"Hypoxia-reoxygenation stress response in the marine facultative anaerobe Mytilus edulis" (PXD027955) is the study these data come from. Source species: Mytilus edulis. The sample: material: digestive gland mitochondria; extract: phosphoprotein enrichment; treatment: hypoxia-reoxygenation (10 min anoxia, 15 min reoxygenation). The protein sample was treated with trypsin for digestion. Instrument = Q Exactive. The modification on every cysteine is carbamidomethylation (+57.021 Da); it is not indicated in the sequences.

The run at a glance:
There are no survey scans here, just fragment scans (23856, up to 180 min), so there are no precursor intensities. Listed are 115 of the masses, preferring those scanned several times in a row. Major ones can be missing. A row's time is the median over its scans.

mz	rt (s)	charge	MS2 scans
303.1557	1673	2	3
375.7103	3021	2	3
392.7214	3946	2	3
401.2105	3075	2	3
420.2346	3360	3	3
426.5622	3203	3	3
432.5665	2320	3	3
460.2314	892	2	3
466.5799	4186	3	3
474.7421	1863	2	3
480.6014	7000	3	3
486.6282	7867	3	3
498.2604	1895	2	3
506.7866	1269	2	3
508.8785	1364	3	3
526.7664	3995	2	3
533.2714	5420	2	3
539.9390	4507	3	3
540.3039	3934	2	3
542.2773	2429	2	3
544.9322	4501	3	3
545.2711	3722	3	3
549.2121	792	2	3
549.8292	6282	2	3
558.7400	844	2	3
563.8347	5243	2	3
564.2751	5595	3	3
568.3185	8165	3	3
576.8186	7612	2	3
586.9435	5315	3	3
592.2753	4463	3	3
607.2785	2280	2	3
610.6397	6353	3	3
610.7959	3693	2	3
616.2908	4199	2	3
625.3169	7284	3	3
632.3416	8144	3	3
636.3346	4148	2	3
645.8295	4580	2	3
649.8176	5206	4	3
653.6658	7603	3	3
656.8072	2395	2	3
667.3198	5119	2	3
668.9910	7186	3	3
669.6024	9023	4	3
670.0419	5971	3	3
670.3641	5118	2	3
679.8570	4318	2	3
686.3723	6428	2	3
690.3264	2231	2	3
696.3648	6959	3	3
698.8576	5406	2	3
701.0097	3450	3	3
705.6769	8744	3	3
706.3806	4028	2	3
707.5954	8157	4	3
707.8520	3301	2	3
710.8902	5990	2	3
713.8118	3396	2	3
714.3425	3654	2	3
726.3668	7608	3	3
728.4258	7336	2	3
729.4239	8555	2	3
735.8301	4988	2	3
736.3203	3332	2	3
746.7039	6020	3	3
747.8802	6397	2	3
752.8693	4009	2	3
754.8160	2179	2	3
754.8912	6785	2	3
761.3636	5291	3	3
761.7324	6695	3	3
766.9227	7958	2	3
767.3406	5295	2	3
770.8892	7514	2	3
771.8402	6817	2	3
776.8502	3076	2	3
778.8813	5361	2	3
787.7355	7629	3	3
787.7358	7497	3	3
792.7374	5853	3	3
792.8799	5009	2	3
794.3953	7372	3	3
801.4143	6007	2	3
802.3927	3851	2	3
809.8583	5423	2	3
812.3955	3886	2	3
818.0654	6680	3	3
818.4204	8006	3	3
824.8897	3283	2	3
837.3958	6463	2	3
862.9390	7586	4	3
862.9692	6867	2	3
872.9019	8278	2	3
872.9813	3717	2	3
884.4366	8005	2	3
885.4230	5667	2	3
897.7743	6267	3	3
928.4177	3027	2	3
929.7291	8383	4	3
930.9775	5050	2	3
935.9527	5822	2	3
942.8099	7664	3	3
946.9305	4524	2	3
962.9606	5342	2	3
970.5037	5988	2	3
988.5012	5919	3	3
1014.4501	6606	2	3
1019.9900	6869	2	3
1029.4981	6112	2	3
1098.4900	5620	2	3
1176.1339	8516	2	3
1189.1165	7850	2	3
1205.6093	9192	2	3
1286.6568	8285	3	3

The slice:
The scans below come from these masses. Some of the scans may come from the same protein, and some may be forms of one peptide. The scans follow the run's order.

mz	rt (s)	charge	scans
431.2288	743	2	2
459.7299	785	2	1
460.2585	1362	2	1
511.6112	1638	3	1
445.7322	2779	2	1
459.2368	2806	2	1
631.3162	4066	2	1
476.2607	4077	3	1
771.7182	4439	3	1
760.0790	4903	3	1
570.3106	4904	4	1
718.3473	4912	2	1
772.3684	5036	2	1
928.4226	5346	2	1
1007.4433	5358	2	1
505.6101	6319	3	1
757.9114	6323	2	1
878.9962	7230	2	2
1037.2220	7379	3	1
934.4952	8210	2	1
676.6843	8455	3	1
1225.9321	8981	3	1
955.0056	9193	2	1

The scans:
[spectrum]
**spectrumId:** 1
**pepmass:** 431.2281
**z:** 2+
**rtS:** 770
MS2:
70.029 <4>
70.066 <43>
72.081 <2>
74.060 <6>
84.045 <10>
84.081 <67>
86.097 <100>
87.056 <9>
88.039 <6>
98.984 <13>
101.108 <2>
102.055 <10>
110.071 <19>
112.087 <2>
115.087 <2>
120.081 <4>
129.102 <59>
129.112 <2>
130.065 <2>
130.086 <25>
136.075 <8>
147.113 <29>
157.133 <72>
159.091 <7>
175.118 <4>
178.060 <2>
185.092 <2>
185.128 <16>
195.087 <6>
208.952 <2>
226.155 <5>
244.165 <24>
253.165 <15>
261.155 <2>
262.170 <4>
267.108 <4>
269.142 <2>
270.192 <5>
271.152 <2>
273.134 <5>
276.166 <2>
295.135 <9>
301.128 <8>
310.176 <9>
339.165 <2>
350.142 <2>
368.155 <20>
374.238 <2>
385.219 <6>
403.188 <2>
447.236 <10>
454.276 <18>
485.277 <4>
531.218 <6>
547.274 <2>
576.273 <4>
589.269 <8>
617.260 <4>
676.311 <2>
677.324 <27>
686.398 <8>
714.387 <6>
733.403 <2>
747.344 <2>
Fragment annotation:
y1 147.11
y2 310.18
y3 447.24
y4 576.27
y5 677.32
y5++ 339.17
b2 185.13
y1-H2O 129.10
y1-NH3 130.09
a2 157.13
int(EH) 267.11
int(HY-CO) 273.13
int(HY) 301.13
int(TEH-H2O) 350.14
int(TEH) 368.16
int(TEHY) 531.22
imm(T) 74.06
imm(E-H2O) 84.05
imm(K-NH3) 84.08
imm(L/I) 86.10
imm(K) 101.11
imm(E) 102.06
imm(H) 110.07
imm(Y) 136.08
Best hit: AITEHYK
Estimated probability: 98%
From: VWFA domain-containing protein (MEDL_41568, A0A8S3T3Z8)

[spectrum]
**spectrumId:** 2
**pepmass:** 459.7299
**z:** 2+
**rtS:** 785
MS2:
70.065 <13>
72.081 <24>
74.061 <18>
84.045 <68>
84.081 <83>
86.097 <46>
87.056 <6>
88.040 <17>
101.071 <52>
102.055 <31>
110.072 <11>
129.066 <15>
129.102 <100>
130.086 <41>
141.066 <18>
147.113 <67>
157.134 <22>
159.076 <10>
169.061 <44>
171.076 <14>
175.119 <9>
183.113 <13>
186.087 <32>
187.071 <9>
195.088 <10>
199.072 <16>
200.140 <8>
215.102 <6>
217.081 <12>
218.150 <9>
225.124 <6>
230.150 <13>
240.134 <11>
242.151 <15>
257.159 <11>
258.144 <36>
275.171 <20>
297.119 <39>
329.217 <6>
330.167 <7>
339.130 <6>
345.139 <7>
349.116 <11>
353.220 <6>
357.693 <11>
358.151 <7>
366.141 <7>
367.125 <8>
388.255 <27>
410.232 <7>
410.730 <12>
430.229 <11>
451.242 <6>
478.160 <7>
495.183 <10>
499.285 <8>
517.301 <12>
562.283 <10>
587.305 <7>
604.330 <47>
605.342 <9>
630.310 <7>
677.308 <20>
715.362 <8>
Fragment annotation:
y1 147.11
y2 275.17
y3 388.26
y4 517.30
y5 604.33
b2 187.07
y1-H2O 129.10
y1-NH3 130.09
y2-H2O 257.16
y2-NH3 258.14
y4-H2O 499.29
y5-NH3 587.31
y6-NH3 715.36
y6-H2O++ 357.69
b2-H2O 169.06
b3-H2O 297.12
a1 102.06
a2 159.08
int(SEL) 330.17
int(QSE) 345.14
imm(E-H2O) 84.05
imm(K-NH3) 84.08
imm(L/I) 86.10
imm(Q) 101.07
Best hit: EGQSELQK
Estimated probability: 99%
From: VWFA domain-containing protein (MEDL_41568, A0A8S3T3Z8)

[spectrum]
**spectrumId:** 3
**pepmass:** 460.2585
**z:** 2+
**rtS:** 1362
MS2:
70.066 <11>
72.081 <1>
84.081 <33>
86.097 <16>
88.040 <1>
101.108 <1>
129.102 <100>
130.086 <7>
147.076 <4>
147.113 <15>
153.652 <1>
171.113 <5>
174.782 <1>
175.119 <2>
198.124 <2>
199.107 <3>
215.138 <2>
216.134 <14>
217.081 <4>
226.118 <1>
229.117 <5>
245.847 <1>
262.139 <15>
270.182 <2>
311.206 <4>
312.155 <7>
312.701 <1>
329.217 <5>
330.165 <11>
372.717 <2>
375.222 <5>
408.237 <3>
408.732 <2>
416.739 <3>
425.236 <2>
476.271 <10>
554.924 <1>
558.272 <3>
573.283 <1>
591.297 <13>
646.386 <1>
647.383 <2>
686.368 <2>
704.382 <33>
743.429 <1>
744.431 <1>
Fragment annotation:
y1 147.11
y2 262.14
y3 375.22
y4 476.27
y5 591.30
y6 704.38
y7++ 416.74
b2 216.13
b3 329.22
y1-H2O 129.10
y1-NH3 130.09
y5-H2O 573.28
y6-H2O 686.37
b2-H2O 198.12
b2-NH3 199.11
b3-H2O 311.21
int(TL) 215.14
int(DT) 217.08
int(LD) 229.12
int(LDT-H2O) 312.16
int(LDT) 330.17
imm(K-NH3) 84.08
imm(L/I) 86.10
imm(D) 88.04
imm(K) 101.11
Best hit: SKLDTLDK
Estimated probability: 99%
From: VWFA domain-containing protein (MEDL_41568, A0A8S3T3Z8)

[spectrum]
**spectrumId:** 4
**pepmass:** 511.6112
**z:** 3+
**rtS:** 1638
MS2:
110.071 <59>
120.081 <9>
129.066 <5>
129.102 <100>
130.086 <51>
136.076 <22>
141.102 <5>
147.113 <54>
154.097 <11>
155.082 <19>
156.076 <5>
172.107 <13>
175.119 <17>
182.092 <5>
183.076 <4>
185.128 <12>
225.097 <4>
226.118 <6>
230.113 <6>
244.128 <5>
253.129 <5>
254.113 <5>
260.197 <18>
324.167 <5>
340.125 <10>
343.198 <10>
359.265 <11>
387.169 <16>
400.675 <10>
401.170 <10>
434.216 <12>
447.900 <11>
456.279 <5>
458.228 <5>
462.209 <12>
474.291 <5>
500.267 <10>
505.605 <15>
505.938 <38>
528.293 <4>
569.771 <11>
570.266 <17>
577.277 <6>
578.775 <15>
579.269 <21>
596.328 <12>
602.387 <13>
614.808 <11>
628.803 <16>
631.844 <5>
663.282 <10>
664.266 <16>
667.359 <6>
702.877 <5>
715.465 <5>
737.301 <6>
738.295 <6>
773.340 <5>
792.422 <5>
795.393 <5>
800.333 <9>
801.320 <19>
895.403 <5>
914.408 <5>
Fragment annotation:
y1 147.11
y2 260.20
y3 359.27
y4 474.29
y5 602.39
y6 715.47
y10++ 596.33
y11++ 631.84
y12++ 667.36
y13++ 702.88
y1-H2O 129.10
y1-NH3 130.09
y4-H2O 456.28
b2-H2O 182.09
b2-NH3 183.08
b3-H2O 253.13
b3-NH3 254.11
b4-H2O 324.17
b5-NH3 462.21
b7-H2O 663.28
b7-NH3 664.27
b8-H2O 800.33
b8-NH3 801.32
b8-H2O++ 400.68
b8-NH3++ 401.17
b9-NH3 914.41
b11-H2O++ 578.78
b11-NH3++ 579.27
b12-NH3++ 628.80
a2 172.11
prec-H2O+++ 505.61
prec-NH3+++ 505.94
int(HS) 225.10
int(KD) 244.13
int(HSD) 340.13
int(KDV) 343.20
imm(H) 110.07
Best hit: QAAAHSDHLKDVLK
Estimated probability: 99%
From: MICOS complex subunit MIC60 (MEDL_49631, A0A8S3TUH2)

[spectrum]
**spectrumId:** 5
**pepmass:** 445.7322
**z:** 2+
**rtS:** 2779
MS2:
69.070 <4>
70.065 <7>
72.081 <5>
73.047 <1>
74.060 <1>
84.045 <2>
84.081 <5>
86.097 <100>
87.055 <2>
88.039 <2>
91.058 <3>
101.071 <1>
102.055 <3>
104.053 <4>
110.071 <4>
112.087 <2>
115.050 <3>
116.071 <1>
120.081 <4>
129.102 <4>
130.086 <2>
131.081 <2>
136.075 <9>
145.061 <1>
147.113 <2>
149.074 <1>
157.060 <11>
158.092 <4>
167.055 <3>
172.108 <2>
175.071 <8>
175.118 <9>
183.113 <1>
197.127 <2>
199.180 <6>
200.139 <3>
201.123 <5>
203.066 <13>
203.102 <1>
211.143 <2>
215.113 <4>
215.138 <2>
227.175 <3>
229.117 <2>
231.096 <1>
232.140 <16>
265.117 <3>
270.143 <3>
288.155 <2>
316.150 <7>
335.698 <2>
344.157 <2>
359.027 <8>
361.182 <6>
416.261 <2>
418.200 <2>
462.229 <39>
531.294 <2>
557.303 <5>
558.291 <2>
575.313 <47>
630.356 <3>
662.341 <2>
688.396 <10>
Fragment annotation:
y1 175.12
y2 232.14
y3 361.18
y4 462.23
y5 575.31
y6 688.40
b2 203.07
b3 316.15
y1-NH3 158.09
y2-NH3 215.11
y3-NH3 344.16
y5-H2O 557.30
y5-NH3 558.29
y6-H2O++ 335.70
a2 175.07
a3 288.16
int(LT-H2O) 197.13
int(IL-CO) 199.18
int(DI-CO) 201.12
int(TE-CO) 203.10
int(LT) 215.14
int(IL) 227.18
int(DI) 229.12
int(TE) 231.10
imm(T) 74.06
imm(E-H2O) 84.05
imm(L/I) 86.10
imm(D) 88.04
imm(E) 102.06
imm(R-NH3) 112.09
Best hit: SDILTEGR
Estimated probability: 99%
From: VWFA domain-containing protein (MEDL_41568, A0A8S3T3Z8)

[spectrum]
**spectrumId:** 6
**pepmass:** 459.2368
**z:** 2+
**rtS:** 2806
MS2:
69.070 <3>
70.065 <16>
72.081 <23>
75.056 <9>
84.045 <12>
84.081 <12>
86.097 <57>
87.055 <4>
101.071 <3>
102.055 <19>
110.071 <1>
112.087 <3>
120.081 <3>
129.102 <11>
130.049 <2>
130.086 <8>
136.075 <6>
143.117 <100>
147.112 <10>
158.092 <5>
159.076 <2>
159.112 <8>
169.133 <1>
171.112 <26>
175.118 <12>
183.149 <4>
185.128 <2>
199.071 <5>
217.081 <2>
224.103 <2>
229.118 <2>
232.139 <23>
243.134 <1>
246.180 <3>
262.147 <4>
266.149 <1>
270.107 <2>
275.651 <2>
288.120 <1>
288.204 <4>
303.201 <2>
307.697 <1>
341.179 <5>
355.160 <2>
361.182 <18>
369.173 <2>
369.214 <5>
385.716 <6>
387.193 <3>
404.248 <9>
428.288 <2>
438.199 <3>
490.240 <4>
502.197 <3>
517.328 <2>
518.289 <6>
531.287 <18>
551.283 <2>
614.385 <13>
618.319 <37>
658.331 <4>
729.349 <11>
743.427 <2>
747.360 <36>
Fragment annotation:
y1 175.12
y2 232.14
y3 361.18
y5 531.29
y5++ 266.15
y6 618.32
y7 747.36
b2 171.11
y1-NH3 158.09
y7-H2O 729.35
b4-H2O 369.17
a2 143.12
int(SA) 159.08
int(ES-H2O) 199.07
int(ES) 217.08
int(VE) 229.12
int(IE) 243.13
int(ESA-H2O) 270.11
int(ESA) 288.12
imm(V) 72.08
imm(E-H2O) 84.05
imm(L/I) 86.10
imm(E) 102.06
imm(R-NH3) 112.09
Best hit: GIESAVEGR
Estimated probability: 99%
From: MICOS complex subunit MIC60 (MEDL_49631, A0A8S3TUH2)

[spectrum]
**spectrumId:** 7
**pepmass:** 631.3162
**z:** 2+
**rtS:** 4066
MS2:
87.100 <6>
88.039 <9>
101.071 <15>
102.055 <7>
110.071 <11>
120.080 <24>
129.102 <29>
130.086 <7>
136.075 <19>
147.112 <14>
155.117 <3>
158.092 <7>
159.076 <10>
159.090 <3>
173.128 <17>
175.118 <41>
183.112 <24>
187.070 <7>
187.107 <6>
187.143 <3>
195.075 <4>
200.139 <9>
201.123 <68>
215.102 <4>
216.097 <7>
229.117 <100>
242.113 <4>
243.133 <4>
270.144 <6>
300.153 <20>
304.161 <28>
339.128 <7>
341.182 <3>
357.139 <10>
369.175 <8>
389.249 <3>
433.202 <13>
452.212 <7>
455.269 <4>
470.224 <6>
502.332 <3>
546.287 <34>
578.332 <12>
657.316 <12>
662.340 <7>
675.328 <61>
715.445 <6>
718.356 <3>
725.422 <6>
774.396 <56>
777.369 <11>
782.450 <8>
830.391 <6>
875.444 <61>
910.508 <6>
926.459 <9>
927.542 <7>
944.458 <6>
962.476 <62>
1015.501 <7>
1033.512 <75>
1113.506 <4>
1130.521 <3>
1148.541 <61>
Fragment annotation:
y1 175.12
y2 304.16
y3 433.20
y4 546.29
y5 675.33
y6 774.40
y7 875.44
y8 962.48
y9 1033.51
y10 1148.54
b2 229.12
b3 300.15
y1-NH3 158.09
y5-H2O 657.32
y8-H2O 944.46
y9-H2O 1015.50
y10-H2O 1130.52
b4-H2O 369.18
b5-H2O 470.22
a2 201.12
int(AS) 159.08
int(DA) 187.07
int(EI) 243.13
imm(D) 88.04
imm(E) 102.06
Best hit: IDASTVEIEER
Estimated probability: 99%
From: SEPT2 (MEDL_3135, A0A8S3PX86)

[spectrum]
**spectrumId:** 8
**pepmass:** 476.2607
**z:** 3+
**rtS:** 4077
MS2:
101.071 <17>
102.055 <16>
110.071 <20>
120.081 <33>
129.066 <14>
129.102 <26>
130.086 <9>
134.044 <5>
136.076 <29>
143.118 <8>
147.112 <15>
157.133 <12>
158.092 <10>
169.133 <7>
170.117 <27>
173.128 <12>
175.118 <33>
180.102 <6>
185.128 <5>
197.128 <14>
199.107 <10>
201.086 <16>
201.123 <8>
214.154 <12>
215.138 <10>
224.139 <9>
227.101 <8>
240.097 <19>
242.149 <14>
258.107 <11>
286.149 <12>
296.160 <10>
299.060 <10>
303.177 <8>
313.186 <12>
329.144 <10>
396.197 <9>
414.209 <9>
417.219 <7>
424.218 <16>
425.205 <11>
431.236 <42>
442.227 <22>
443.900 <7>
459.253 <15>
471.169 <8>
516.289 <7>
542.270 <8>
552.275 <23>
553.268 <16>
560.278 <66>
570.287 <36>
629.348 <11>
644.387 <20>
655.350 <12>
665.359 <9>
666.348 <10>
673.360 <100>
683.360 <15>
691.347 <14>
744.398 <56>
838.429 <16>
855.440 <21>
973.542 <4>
Fragment annotation:
y1 175.12
y2 303.18
y3 431.24
y4 560.28
y5 673.36
y6 744.40
b2 242.15
b3 313.19
b4 442.23
b5 570.29
y1-NH3 158.09
y2-NH3 286.15
y3-NH3 414.21
y4-H2O 542.27
y5-H2O 655.35
b2-H2O 224.14
b3-NH3 296.16
b4-H2O 424.22
b4-NH3 425.21
b5-H2O 552.28
b6-H2O 665.36
b6-NH3 666.35
a1 101.07
a2 214.15
int(LA-CO) 157.13
int(LA) 185.13
int(AE) 201.09
int(EQ-H2O) 240.10
int(EQ) 258.11
int(AEQ) 329.14
imm(E) 102.06
Best hit: QLAEQIALEQQR
Estimated probability: 99%
From: MICOS complex subunit MIC60 (MEDL_49631, A0A8S3TUH2)

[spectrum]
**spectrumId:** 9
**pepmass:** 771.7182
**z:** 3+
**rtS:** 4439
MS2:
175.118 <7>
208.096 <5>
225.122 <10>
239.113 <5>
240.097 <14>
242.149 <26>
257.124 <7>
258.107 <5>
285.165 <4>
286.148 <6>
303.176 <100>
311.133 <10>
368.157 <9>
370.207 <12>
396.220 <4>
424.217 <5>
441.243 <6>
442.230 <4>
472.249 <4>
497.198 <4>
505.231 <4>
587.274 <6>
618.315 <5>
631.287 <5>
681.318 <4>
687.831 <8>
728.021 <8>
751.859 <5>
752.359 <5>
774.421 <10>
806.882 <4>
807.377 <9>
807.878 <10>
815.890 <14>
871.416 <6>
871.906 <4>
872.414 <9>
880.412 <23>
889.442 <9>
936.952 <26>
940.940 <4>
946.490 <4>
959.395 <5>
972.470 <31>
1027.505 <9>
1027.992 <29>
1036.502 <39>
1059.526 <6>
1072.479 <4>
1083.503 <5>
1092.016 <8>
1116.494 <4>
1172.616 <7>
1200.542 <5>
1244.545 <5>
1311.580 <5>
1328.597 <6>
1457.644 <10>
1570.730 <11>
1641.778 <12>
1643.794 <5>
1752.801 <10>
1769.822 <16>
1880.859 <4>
Fragment annotation:
y1 175.12
y2 303.18
y4 505.23
y5 618.32
y6 774.42
y7 889.44
y10++ 631.29
y11++ 687.83
y12++ 751.86
y13++ 815.89
y14++ 880.41
y15++ 936.95
y16++ 972.47
y17++ 1036.50
b2 242.15
b3 370.21
b4 441.24
y2-H2O 285.17
y2-NH3 286.15
y7-NH3 872.41
y9-NH3 1116.49
y10-NH3 1244.55
y13-H2O++ 806.88
y13-NH3++ 807.38
y17-NH3++ 1027.99
y18-NH3++ 1092.02
b2-NH3 225.12
b4-NH3 424.22
int(EQ-H2O) 240.10
int(QQ) 257.12
int(EQ) 258.11
int(QALE) 442.23
int(DRLS) 472.25
y12++ isotope 752.36
y13-NH3++ isotope 807.88
Best hit: IQQALEQQIQEDDRLSDQR
Estimated probability: 99%
From: MICOS complex subunit MIC60 (MEDL_49631, A0A8S3TUH2)

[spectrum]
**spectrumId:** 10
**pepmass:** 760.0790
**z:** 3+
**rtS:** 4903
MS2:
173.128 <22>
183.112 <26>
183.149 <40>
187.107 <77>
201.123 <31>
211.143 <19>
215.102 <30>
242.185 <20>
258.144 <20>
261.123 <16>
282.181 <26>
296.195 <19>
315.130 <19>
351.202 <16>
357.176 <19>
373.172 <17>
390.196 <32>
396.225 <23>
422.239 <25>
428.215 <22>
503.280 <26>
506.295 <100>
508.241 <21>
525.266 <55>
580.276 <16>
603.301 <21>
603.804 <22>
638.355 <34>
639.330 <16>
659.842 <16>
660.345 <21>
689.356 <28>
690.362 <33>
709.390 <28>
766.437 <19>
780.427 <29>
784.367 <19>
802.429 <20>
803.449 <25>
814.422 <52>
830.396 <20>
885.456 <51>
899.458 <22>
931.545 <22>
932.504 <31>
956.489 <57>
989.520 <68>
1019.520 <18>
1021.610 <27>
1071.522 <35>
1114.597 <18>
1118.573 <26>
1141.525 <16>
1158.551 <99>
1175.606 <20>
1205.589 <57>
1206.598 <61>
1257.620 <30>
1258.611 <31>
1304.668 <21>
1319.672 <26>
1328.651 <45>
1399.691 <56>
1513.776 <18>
Fragment annotation:
y4 506.30
y7 814.42
y8 885.46
y9 956.49
y10 1071.52
y11 1158.55
y12 1257.62
y13 1328.65
y14 1399.69
b2 242.19
b7 766.44
b10 1021.61
y11-NH3 1141.53
int(AVS) 258.14
int(PLA) 282.18
int(ANE) 315.13
int(NEI) 357.18
int(AVSD) 373.17
int(PLAN) 396.23
int(LANE) 428.22
int(PLANE) 525.27
Best hit: IKPLANEIAAVSDAAGNHPYVK
Estimated probability: 99%
From: MICOS complex subunit MIC60 (MEDL_49631, A0A8S3TUH2)

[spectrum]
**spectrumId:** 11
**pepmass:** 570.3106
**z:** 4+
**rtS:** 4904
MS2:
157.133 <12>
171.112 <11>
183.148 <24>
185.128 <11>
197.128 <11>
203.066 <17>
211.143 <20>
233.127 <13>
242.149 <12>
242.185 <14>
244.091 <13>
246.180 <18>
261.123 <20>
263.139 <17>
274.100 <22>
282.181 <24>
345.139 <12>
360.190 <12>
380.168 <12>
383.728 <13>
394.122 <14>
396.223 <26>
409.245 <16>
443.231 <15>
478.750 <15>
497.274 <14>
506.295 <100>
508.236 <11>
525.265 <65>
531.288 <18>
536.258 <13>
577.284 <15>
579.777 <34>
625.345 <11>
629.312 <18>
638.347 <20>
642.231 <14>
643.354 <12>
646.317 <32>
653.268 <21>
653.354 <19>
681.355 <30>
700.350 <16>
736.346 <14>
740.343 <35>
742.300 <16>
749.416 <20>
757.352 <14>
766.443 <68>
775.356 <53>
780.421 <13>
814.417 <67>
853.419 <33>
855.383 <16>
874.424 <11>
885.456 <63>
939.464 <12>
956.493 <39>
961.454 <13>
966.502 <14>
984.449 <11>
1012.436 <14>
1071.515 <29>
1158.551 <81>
Same neutral mass as scan 10, at another charge and at about the same time. Shared peaks include scan 10's b2, b7, y4, y7, y8, y9, y10 and y11.
Fragment annotation:
y2 246.18
y3 409.25
y4 506.30
y5 643.35
y7 814.42
y8 885.46
y8++ 443.23
y9 956.49
y9++ 478.75
y10 1071.52
y10++ 536.26
y11 1158.55
y11++ 579.78
y12++ 629.31
y14++ 700.35
b2 242.19
b7 766.44
b7++ 383.73
y9-NH3 939.46
b7-NH3 749.42
b13-NH3++ 653.35
int(LA-CO) 157.13
int(AV) 171.11
int(PL-CO) 183.15
int(LA) 185.13
int(SD) 203.07
int(PL) 211.14
int(PY-CO) 233.13
int(AAV) 242.15
int(NE) 244.09
int(PY) 261.12
int(YV) 263.14
int(SDA) 274.10
int(PLA) 282.18
int(SDAA) 345.14
int(PYV) 360.19
int(AGNH) 380.17
int(PLAN) 396.22
int(PLANE) 525.27
int(PLANEI) 638.35
Best hit: IKPLANEIAAVSDAAGNHPYVK
Estimated probability: 99%
From: MICOS complex subunit MIC60 (MEDL_49631, A0A8S3TUH2)

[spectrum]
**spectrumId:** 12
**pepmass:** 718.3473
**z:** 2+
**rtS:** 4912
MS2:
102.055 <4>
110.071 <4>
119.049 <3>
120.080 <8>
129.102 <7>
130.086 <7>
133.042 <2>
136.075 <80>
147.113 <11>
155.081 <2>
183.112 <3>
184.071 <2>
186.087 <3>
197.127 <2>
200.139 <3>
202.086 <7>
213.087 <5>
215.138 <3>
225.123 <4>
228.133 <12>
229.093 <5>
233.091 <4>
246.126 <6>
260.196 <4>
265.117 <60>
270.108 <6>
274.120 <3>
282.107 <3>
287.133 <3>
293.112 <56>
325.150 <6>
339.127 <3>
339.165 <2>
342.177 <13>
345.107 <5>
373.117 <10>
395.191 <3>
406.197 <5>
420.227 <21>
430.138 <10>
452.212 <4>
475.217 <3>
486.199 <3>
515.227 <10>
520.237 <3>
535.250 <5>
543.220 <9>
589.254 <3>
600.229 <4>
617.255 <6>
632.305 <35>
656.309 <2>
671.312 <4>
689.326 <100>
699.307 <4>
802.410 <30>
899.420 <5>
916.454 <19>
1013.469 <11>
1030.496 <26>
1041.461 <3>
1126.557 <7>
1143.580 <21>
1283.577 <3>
Fragment annotation:
y1 147.11
y2 260.20
y3 420.23
y4 535.25
y5 632.31
y6 689.33
y7 802.41
y8 916.45
y9 1030.50
y10 1143.58
b2 293.11
b3 406.20
b4 520.24
y1-H2O 129.10
y1-NH3 130.09
y6-H2O 671.31
y8-NH3 899.42
y9-NH3 1013.47
y10-NH3 1126.56
b5-NH3 617.26
a2 265.12
int(GP) 155.08
int(LN-CO) 200.14
int(PD) 213.09
int(LN) 228.13
int(NN) 229.09
int(CI-CO) 246.13
int(GPD) 270.11
int(CI) 274.12
int(LNN) 342.18
int(PDC) 373.12
int(GPDC) 430.14
int(PDCI) 486.20
imm(E) 102.06
imm(C(cam)) 133.04
imm(Y) 136.08
Best hit: YELNNLGPDCIK
Estimated probability: 99%
From: ATP1B (MEDL_16794, A0A8S3R2X9)

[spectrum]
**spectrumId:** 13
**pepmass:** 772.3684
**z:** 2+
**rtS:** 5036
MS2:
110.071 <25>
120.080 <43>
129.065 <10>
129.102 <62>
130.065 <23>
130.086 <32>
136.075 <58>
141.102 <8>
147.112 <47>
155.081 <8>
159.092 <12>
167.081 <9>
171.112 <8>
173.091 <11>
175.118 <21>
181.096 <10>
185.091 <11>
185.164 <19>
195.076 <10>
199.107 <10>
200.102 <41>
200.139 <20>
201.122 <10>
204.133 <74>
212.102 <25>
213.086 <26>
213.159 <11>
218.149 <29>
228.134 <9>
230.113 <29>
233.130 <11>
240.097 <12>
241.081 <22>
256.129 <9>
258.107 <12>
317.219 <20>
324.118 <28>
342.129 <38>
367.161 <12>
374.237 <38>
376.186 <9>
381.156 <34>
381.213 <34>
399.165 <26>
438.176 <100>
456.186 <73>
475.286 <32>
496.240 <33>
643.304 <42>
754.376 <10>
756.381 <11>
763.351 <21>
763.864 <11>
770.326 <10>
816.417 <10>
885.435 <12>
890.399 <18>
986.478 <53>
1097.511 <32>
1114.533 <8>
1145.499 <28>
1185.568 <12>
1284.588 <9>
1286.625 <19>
Fragment annotation:
y1 147.11
y2 218.15
y3 381.21
y4 496.24
y5 643.30
y6 756.38
y7 885.44
y8 986.48
y9 1114.53
y10 1185.57
y11 1286.63
b2 258.11
y1-H2O 129.10
y1-NH3 130.09
y2-H2O 200.14
y2-NH3 201.12
y9-NH3 1097.51
b2-H2O 240.10
b2-NH3 241.08
b3-NH3 342.13
b7-H2O 770.33
b10-H2O 1145.50
a2 230.11
prec-H2O++ 763.35
prec-NH3++ 763.86
int(TA-H2O) 155.08
int(TA) 173.09
int(AQ) 200.10
int(IFD) 376.19
imm(F) 120.08
imm(Y) 136.08
Best hit: QETAQTEIFDYAK
Estimated probability: 99%
From: VWFA domain-containing protein (MEDL_41568, A0A8S3T3Z8)

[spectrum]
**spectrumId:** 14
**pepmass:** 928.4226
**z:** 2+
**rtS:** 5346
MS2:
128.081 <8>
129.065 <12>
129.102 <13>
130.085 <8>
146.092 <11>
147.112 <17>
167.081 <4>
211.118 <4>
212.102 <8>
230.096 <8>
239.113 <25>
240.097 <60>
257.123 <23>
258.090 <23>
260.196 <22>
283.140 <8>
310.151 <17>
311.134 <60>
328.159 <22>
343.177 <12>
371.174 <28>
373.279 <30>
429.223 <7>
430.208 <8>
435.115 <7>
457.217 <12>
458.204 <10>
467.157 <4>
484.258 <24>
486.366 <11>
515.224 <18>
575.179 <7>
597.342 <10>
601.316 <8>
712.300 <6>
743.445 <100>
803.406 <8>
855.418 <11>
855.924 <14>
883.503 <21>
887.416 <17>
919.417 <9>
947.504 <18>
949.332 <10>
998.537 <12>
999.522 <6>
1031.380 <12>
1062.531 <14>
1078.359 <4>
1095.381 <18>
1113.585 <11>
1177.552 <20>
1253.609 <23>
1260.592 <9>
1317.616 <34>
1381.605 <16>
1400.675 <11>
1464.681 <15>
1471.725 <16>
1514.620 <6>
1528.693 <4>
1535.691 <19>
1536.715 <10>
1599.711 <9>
Fragment annotation:
y1 147.11
y2 260.20
y3 373.28
y4 486.37
y6 743.45
y8 947.50
y9 1062.53
y10 1177.55
y12 1381.61
y13 1528.69
y14 1599.71
b2 257.12
b3 328.16
y1-H2O 129.10
y1-NH3 130.09
y8-CH4SO 883.50
y11-CH4SO 1260.59
y12-CH4SO 1317.62
y13-CH4SO 1464.68
b2-H2O 239.11
b2-NH3 240.10
b3-H2O 310.15
b3-NH3 311.13
b4-H2O 457.22
b4-NH3 458.20
b5-NH3 515.22
b9-NH3 949.33
b10-H2O 1095.38
prec-H2O++ 919.42
int(PC-CO) 230.10
int(PC) 258.09
int(PCI) 371.17
int(GM(+15.99)DD) 435.12
int(FGM(+15.99)D) 467.16
int(PCIL) 484.26
int(PCILL) 597.34
Best hit: QQAFGM(+15.99)DDGM(+15.99)PCILLK
Estimated probability: 99%
From: ATP1B (MEDL_16794, A0A8S3R2X9)

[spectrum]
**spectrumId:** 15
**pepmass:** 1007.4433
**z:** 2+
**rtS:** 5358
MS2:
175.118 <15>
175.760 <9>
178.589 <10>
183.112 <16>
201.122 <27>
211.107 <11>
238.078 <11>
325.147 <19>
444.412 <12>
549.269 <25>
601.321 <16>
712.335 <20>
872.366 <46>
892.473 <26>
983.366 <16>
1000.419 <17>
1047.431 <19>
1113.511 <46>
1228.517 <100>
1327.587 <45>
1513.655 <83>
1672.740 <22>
Fragment annotation:
y4 549.27
y5 712.34
y6 872.37
y7 1000.42
y8 1113.51
y9 1228.52
y10 1327.59
y12 1513.66
b2-H2O 211.11
b3-H2O 325.15
a2 201.12
Best hit: EVNGTGEVDLQCYCLEK
Estimated probability: 99%
From: VWFA domain-containing protein (MEDL_41568, A0A8S3T3Z8)

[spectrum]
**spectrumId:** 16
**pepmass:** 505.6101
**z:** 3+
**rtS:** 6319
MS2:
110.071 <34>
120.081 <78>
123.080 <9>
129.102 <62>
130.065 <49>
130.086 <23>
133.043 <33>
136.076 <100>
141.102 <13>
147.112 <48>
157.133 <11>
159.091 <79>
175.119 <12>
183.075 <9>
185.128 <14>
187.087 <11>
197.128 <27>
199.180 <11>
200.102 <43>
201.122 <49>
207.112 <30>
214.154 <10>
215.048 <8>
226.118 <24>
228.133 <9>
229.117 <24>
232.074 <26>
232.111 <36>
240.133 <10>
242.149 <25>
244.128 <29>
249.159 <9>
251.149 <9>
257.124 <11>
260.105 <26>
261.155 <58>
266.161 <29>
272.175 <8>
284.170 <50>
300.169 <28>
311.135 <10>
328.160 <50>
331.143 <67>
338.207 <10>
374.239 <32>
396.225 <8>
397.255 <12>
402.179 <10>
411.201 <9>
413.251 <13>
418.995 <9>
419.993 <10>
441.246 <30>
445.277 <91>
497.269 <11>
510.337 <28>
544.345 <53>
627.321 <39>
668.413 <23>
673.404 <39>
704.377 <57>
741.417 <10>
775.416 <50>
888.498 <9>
Fragment annotation:
y1 147.11
y2 261.16
y3 374.24
y4 445.28
y5 544.35
y6 704.38
y7 775.42
y8 888.50
b2 200.10
b3 328.16
b4 441.25
b5 627.32
y1-H2O 129.10
y1-NH3 130.09
y2-NH3 244.13
b2-NH3 183.08
b3-NH3 311.14
a3 300.17
a4 413.25
int(ACV) 331.14
int(ACVA) 402.18
imm(C(cam)) 133.04
imm(W) 159.09
Best hit: AQQLWLACVALNK
Estimated probability: 99%
From: MICOS complex subunit MIC60 (MEDL_49631, A0A8S3TUH2)

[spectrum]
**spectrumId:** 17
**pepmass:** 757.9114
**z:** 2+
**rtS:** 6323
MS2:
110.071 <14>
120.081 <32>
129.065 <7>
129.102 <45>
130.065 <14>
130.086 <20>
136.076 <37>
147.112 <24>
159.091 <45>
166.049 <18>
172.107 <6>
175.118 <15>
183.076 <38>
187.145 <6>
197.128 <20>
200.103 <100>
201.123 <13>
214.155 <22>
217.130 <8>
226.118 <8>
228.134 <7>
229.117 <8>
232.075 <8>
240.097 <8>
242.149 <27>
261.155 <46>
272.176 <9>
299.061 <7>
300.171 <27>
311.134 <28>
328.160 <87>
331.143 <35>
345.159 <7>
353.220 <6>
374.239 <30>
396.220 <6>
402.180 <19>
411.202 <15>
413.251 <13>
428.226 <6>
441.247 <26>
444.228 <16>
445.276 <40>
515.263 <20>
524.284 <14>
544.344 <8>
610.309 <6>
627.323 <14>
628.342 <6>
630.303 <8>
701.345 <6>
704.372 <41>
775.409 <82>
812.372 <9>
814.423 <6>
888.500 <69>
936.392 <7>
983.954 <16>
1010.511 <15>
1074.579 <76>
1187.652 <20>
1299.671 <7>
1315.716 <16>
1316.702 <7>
Same neutral mass as scan 16, in a different charge state and at about the same time. The peaks in common include scan 16's y1, y2, y3, y4, y5, y6, y7 and y8.
Fragment annotation:
y1 147.11
y2 261.16
y3 374.24
y4 445.28
y5 544.34
y6 704.37
y7 775.41
y8 888.50
y9 1074.58
y10 1187.65
y11 1315.72
b2 200.10
b3 328.16
b4 441.25
b5 627.32
y1-H2O 129.10
y1-NH3 130.09
b2-NH3 183.08
b3-NH3 311.13
a2 172.11
a3 300.17
a4 413.25
int(QL-CO) 214.16
int(LN) 228.13
int(AC) 232.08
int(QL) 242.15
int(ACV) 331.14
int(LAC) 345.16
int(ACVA) 402.18
int(QLW) 428.23
int(LACV) 444.23
imm(W) 159.09
Best hit: AQQLWLACVALNK
Estimated probability: 99%
From: MICOS complex subunit MIC60 (MEDL_49631, A0A8S3TUH2)

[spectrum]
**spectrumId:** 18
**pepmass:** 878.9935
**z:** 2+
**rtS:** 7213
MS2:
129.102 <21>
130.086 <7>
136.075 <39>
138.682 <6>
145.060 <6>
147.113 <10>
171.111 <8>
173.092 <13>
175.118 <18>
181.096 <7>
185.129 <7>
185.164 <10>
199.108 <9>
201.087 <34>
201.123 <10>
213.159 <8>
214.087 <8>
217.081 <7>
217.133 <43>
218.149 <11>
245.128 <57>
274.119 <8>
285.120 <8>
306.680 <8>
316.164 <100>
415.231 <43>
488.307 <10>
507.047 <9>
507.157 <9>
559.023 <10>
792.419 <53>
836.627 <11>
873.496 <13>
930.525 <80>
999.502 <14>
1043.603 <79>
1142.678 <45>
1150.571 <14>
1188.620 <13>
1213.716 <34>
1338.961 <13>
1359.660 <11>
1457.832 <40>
Fragment annotation:
y1 147.11
y4 488.31
y8 873.50
y9 930.53
y10 1043.60
y11 1142.68
y12 1213.72
y14 1457.83
b2 201.09
y1-H2O 129.10
y1-NH3 130.09
a2 173.09
int(PFA) 316.16
int(AVPF) 415.23
Best hit: EAVPFAVIGANTVIEVK
Estimated probability: 99%
From: SEPT2 (MEDL_3135, A0A8S3PX86)

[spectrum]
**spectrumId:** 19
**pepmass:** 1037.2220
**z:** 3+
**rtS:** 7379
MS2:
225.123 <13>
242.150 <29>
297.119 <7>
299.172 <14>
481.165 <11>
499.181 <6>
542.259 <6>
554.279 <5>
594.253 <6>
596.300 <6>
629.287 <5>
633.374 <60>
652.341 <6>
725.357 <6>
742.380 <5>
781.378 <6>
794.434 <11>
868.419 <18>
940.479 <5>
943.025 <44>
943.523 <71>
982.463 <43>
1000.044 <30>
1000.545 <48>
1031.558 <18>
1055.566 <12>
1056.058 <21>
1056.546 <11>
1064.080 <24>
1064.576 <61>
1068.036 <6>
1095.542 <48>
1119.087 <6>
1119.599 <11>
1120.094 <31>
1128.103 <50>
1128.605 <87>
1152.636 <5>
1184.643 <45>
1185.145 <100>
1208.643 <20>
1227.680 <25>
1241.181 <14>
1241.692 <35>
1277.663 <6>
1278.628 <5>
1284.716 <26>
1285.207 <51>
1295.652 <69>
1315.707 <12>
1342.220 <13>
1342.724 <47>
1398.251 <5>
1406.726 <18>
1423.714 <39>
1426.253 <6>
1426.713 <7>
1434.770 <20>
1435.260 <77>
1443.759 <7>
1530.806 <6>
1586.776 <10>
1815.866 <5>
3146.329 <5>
Fragment annotation:
y5 633.37
y9 1031.56
y11 1227.68
y14++ 794.43
y17++ 943.03
y18++ 1000.04
y19++ 1064.08
y20++ 1128.10
y21++ 1184.64
y22++ 1241.18
y23++ 1284.72
y24++ 1342.22
y26++ 1434.77
b2 242.15
b3 299.17
b5 542.26
b6 629.29
b7 742.38
y19-NH3++ 1055.57
y20-H2O++ 1119.09
y20-NH3++ 1119.60
y26-NH3++ 1426.25
b2-NH3 225.12
b7-NH3 725.36
b24-H2O++ 1295.65
y17++ isotope 943.52
y18++ isotope 1000.55
y19-NH3++ isotope 1056.06
y20++ isotope 1128.61
y21++ isotope 1185.15
y22++ isotope 1241.69
y23++ isotope 1285.21
Best hit: LQGQDSLLQQNPSLGFRPVPSVDMTLIR
Estimated probability: 99%
From: ATP1B (MEDL_16794, A0A8S3R2X9)

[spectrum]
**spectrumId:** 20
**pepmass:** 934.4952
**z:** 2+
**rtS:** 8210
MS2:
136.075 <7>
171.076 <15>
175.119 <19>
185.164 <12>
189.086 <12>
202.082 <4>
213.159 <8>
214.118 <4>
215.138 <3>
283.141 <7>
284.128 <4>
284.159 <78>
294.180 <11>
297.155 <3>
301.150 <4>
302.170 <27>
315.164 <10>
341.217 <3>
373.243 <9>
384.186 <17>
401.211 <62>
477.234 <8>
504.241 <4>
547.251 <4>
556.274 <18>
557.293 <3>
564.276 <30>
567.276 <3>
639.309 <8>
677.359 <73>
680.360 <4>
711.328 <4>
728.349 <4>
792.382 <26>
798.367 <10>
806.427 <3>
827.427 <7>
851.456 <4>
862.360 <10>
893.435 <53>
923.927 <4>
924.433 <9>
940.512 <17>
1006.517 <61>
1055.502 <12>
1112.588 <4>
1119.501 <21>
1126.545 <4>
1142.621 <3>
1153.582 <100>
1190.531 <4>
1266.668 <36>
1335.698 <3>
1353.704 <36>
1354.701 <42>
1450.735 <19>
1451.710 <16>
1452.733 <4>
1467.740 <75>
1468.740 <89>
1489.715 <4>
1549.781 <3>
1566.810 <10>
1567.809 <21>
Fragment annotation:
y1 175.12
y3 401.21
y4 564.28
y5 677.36
y6 792.38
y7 893.44
y8 1006.52
y9 1153.58
y10 1266.67
y11 1353.70
y12 1467.74
y13 1566.81
b2 189.09
b3 302.17
y3-NH3 384.19
y4-NH3 547.25
y11-H2O 1335.70
y13-NH3 1549.78
b2-H2O 171.08
b3-H2O 284.16
b13-NH3 1450.74
int(LV-CO) 185.16
int(NS) 202.08
int(LV) 213.16
int(VN) 214.12
int(TL) 215.14
int(VNS-H2O) 283.14
int(NSL-H2O) 297.16
int(VNS) 301.15
int(NSL) 315.16
int(FLTD) 477.23
imm(Y) 136.08
y11 isotope 1354.70
y12 isotope 1468.74
Best hit: STLVNSLFLTDLYPER
Estimated probability: 99%
From: SEPT2 (MEDL_3135, A0A8S3PX86)

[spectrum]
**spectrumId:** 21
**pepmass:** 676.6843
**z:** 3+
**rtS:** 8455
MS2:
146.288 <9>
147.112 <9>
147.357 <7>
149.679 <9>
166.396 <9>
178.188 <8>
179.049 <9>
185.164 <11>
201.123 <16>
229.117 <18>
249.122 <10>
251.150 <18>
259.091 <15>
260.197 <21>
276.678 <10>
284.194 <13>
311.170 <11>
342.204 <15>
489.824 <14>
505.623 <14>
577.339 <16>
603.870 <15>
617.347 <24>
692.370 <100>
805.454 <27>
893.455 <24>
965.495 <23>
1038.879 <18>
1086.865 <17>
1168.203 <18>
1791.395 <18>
Fragment annotation:
y1 147.11
y2 260.20
y5 617.35
y7 893.46
b2 251.15
b6 577.34
b7 692.37
b8 805.45
int(DL-CO) 201.12
int(DL) 229.12
int(EE) 259.09
int(IGI) 284.19
Best hit: HIGIGVDLEEAFEEEVLK picked at isotope +1
Estimated probability: 90%
From: VWFA domain-containing protein (MEDL_41568, A0A8S3T3Z8)

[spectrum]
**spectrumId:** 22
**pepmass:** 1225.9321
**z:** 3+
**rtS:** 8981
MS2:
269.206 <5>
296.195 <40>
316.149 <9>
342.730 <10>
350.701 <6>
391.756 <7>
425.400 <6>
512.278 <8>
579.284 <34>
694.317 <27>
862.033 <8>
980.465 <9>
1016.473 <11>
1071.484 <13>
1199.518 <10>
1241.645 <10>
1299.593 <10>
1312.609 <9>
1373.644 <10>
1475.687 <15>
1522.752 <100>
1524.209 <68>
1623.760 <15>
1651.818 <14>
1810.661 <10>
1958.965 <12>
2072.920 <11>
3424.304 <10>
Fragment annotation:
y4 579.28
y5 694.32
y8 1071.48
y9 1199.52
y10 1312.61
y12 1522.75
y23++ 1373.64
y25++ 1475.69
y26++ 1524.21
y28-NH3++ 1623.76
b3-H2O 296.20
int(VDT) 316.15
Best hit: LTVVDTPGFGDSLN(+0.98)SVDCFKPIIQYVDDQFER
Estimated probability: 85%
From: SEPT2 (MEDL_3135, A0A8S3PX86)

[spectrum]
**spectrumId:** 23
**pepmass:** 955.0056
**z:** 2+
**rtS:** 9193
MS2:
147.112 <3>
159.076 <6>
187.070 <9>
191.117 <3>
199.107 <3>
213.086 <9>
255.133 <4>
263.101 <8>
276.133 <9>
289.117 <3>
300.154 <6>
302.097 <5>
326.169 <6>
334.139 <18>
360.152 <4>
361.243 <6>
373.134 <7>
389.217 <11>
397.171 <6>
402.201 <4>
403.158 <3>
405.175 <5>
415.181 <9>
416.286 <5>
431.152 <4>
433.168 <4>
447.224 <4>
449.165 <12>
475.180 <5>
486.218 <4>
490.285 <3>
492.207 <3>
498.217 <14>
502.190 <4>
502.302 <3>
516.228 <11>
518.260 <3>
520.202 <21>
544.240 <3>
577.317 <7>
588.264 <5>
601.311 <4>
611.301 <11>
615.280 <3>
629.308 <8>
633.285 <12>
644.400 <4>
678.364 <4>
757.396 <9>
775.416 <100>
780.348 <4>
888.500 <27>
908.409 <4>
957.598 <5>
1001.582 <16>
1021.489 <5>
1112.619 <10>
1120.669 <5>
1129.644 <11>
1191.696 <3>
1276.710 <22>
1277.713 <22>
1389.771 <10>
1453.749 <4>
Fragment annotation:
y1 147.11
y3 361.24
y4 490.29
y5 577.32
y6 678.36
y7 775.42
y8 888.50
y9 1001.58
y10 1129.64
y11 1276.71
b2 187.07
b3 334.14
b4 449.17
b5 520.20
b6 633.29
b7 780.35
b8 908.41
b9 1021.49
y10-NH3 1112.62
b4-H2O 431.15
b5-H2O 502.19
b6-H2O 615.28
a2 159.08
a5 492.21
int(PT) 199.11
int(FD) 263.10
int(FQ) 276.13
int(DAL) 300.15
int(LFQ) 389.22
int(AFDA) 405.18
int(PTSE) 415.18
int(FDAL) 447.22
int(LFQL) 502.30
int(PTSET) 516.23
int(PTSETI) 629.31
y11 isotope 1277.71
Best hit: DAFDALFQLIPTSETIK
Estimated probability: 99%
From: MICOS complex subunit MIC60 (MEDL_49631, A0A8S3TUH2)
Another precursor seems to contribute: ETLIDM(+15.99)AYSLIEVGLVK, charge 2, m/z 955.52; its peaks: y4 416.29, y9 957.60, y11 1191.70, y13 1453.75

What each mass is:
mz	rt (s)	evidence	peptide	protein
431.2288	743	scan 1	AITEHYK	VWFA domain-containing protein (A0A8S3T3Z8)
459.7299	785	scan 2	EGQSELQK	VWFA domain-containing protein (A0A8S3T3Z8)
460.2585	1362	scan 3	SKLDTLDK	VWFA domain-containing protein (A0A8S3T3Z8)
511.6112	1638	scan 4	QAAAHSDHLKDVLK	MICOS complex subunit MIC60 (A0A8S3TUH2)
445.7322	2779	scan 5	SDILTEGR	VWFA domain-containing protein (A0A8S3T3Z8)
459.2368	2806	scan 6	GIESAVEGR	MICOS complex subunit MIC60 (A0A8S3TUH2)
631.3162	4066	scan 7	IDASTVEIEER	SEPT2 (A0A8S3PX86)
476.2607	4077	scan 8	QLAEQIALEQQR	MICOS complex subunit MIC60 (A0A8S3TUH2)
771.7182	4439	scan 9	IQQALEQQIQEDDRLSDQR	MICOS complex subunit MIC60 (A0A8S3TUH2)
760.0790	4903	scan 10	IKPLANEIAAVSDAAGNHPYVK	MICOS complex subunit MIC60 (A0A8S3TUH2)
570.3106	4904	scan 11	IKPLANEIAAVSDAAGNHPYVK	MICOS complex subunit MIC60 (A0A8S3TUH2)
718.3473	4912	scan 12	YELNNLGPDCIK	ATP1B (A0A8S3R2X9)
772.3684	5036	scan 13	QETAQTEIFDYAK	VWFA domain-containing protein (A0A8S3T3Z8)
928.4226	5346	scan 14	QQAFGM(+15.99)DDGM(+15.99)PCILLK	ATP1B (A0A8S3R2X9)
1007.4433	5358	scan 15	EVNGTGEVDLQCYCLEK	VWFA domain-containing protein (A0A8S3T3Z8)
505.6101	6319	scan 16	AQQLWLACVALNK	MICOS complex subunit MIC60 (A0A8S3TUH2)
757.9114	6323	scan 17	AQQLWLACVALNK	MICOS complex subunit MIC60 (A0A8S3TUH2)
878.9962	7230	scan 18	EAVPFAVIGANTVIEVK	SEPT2 (A0A8S3PX86)
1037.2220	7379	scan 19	LQGQDSLLQQNPSLGFRPVPSVDMTLIR	ATP1B (A0A8S3R2X9)
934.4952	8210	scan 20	STLVNSLFLTDLYPER	SEPT2 (A0A8S3PX86)
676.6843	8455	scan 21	HIGIGVDLEEAFEEEVLK picked at isotope +1	VWFA domain-containing protein (A0A8S3T3Z8)
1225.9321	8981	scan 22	LTVVDTPGFGDSLN(+0.98)SVDCFKPIIQYVDDQFER	SEPT2 (A0A8S3PX86)
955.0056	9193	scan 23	DAFDALFQLIPTSETIK	MICOS complex subunit MIC60 (A0A8S3TUH2)

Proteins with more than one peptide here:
- Scans 1, 2, 3, 5, 13, 15 and 21: 7 peptides of VWFA domain-containing protein (MEDL_41568, A0A8S3T3Z8). These scans cover residues 181-197, 293-300, 487-504, 526-533, 539-545, 577-584 and 596-608 of its 717 residues.
- Scans 4, 6, 8, 9, 10, 11, 16, 17 and 23: 7 peptides of MICOS complex subunit MIC60 (MEDL_49631, A0A8S3TUH2). These scans cover residues 81-97, 373-403, 441-454, 492-500, 510-522 and 538-559 of its 704 residues.
- Scans 7, 18, 20 and 22: 4 peptides of SEPT2 (MEDL_3135, A0A8S3PX86). These scans cover residues 310-325, 340-350, 356-387 and 492-508 of its 684 residues.
- Scans 12, 14 and 19: 3 peptides of ATP1B (MEDL_16794, A0A8S3R2X9). These scans cover residues 85-112 and 168-195 of its 312 residues.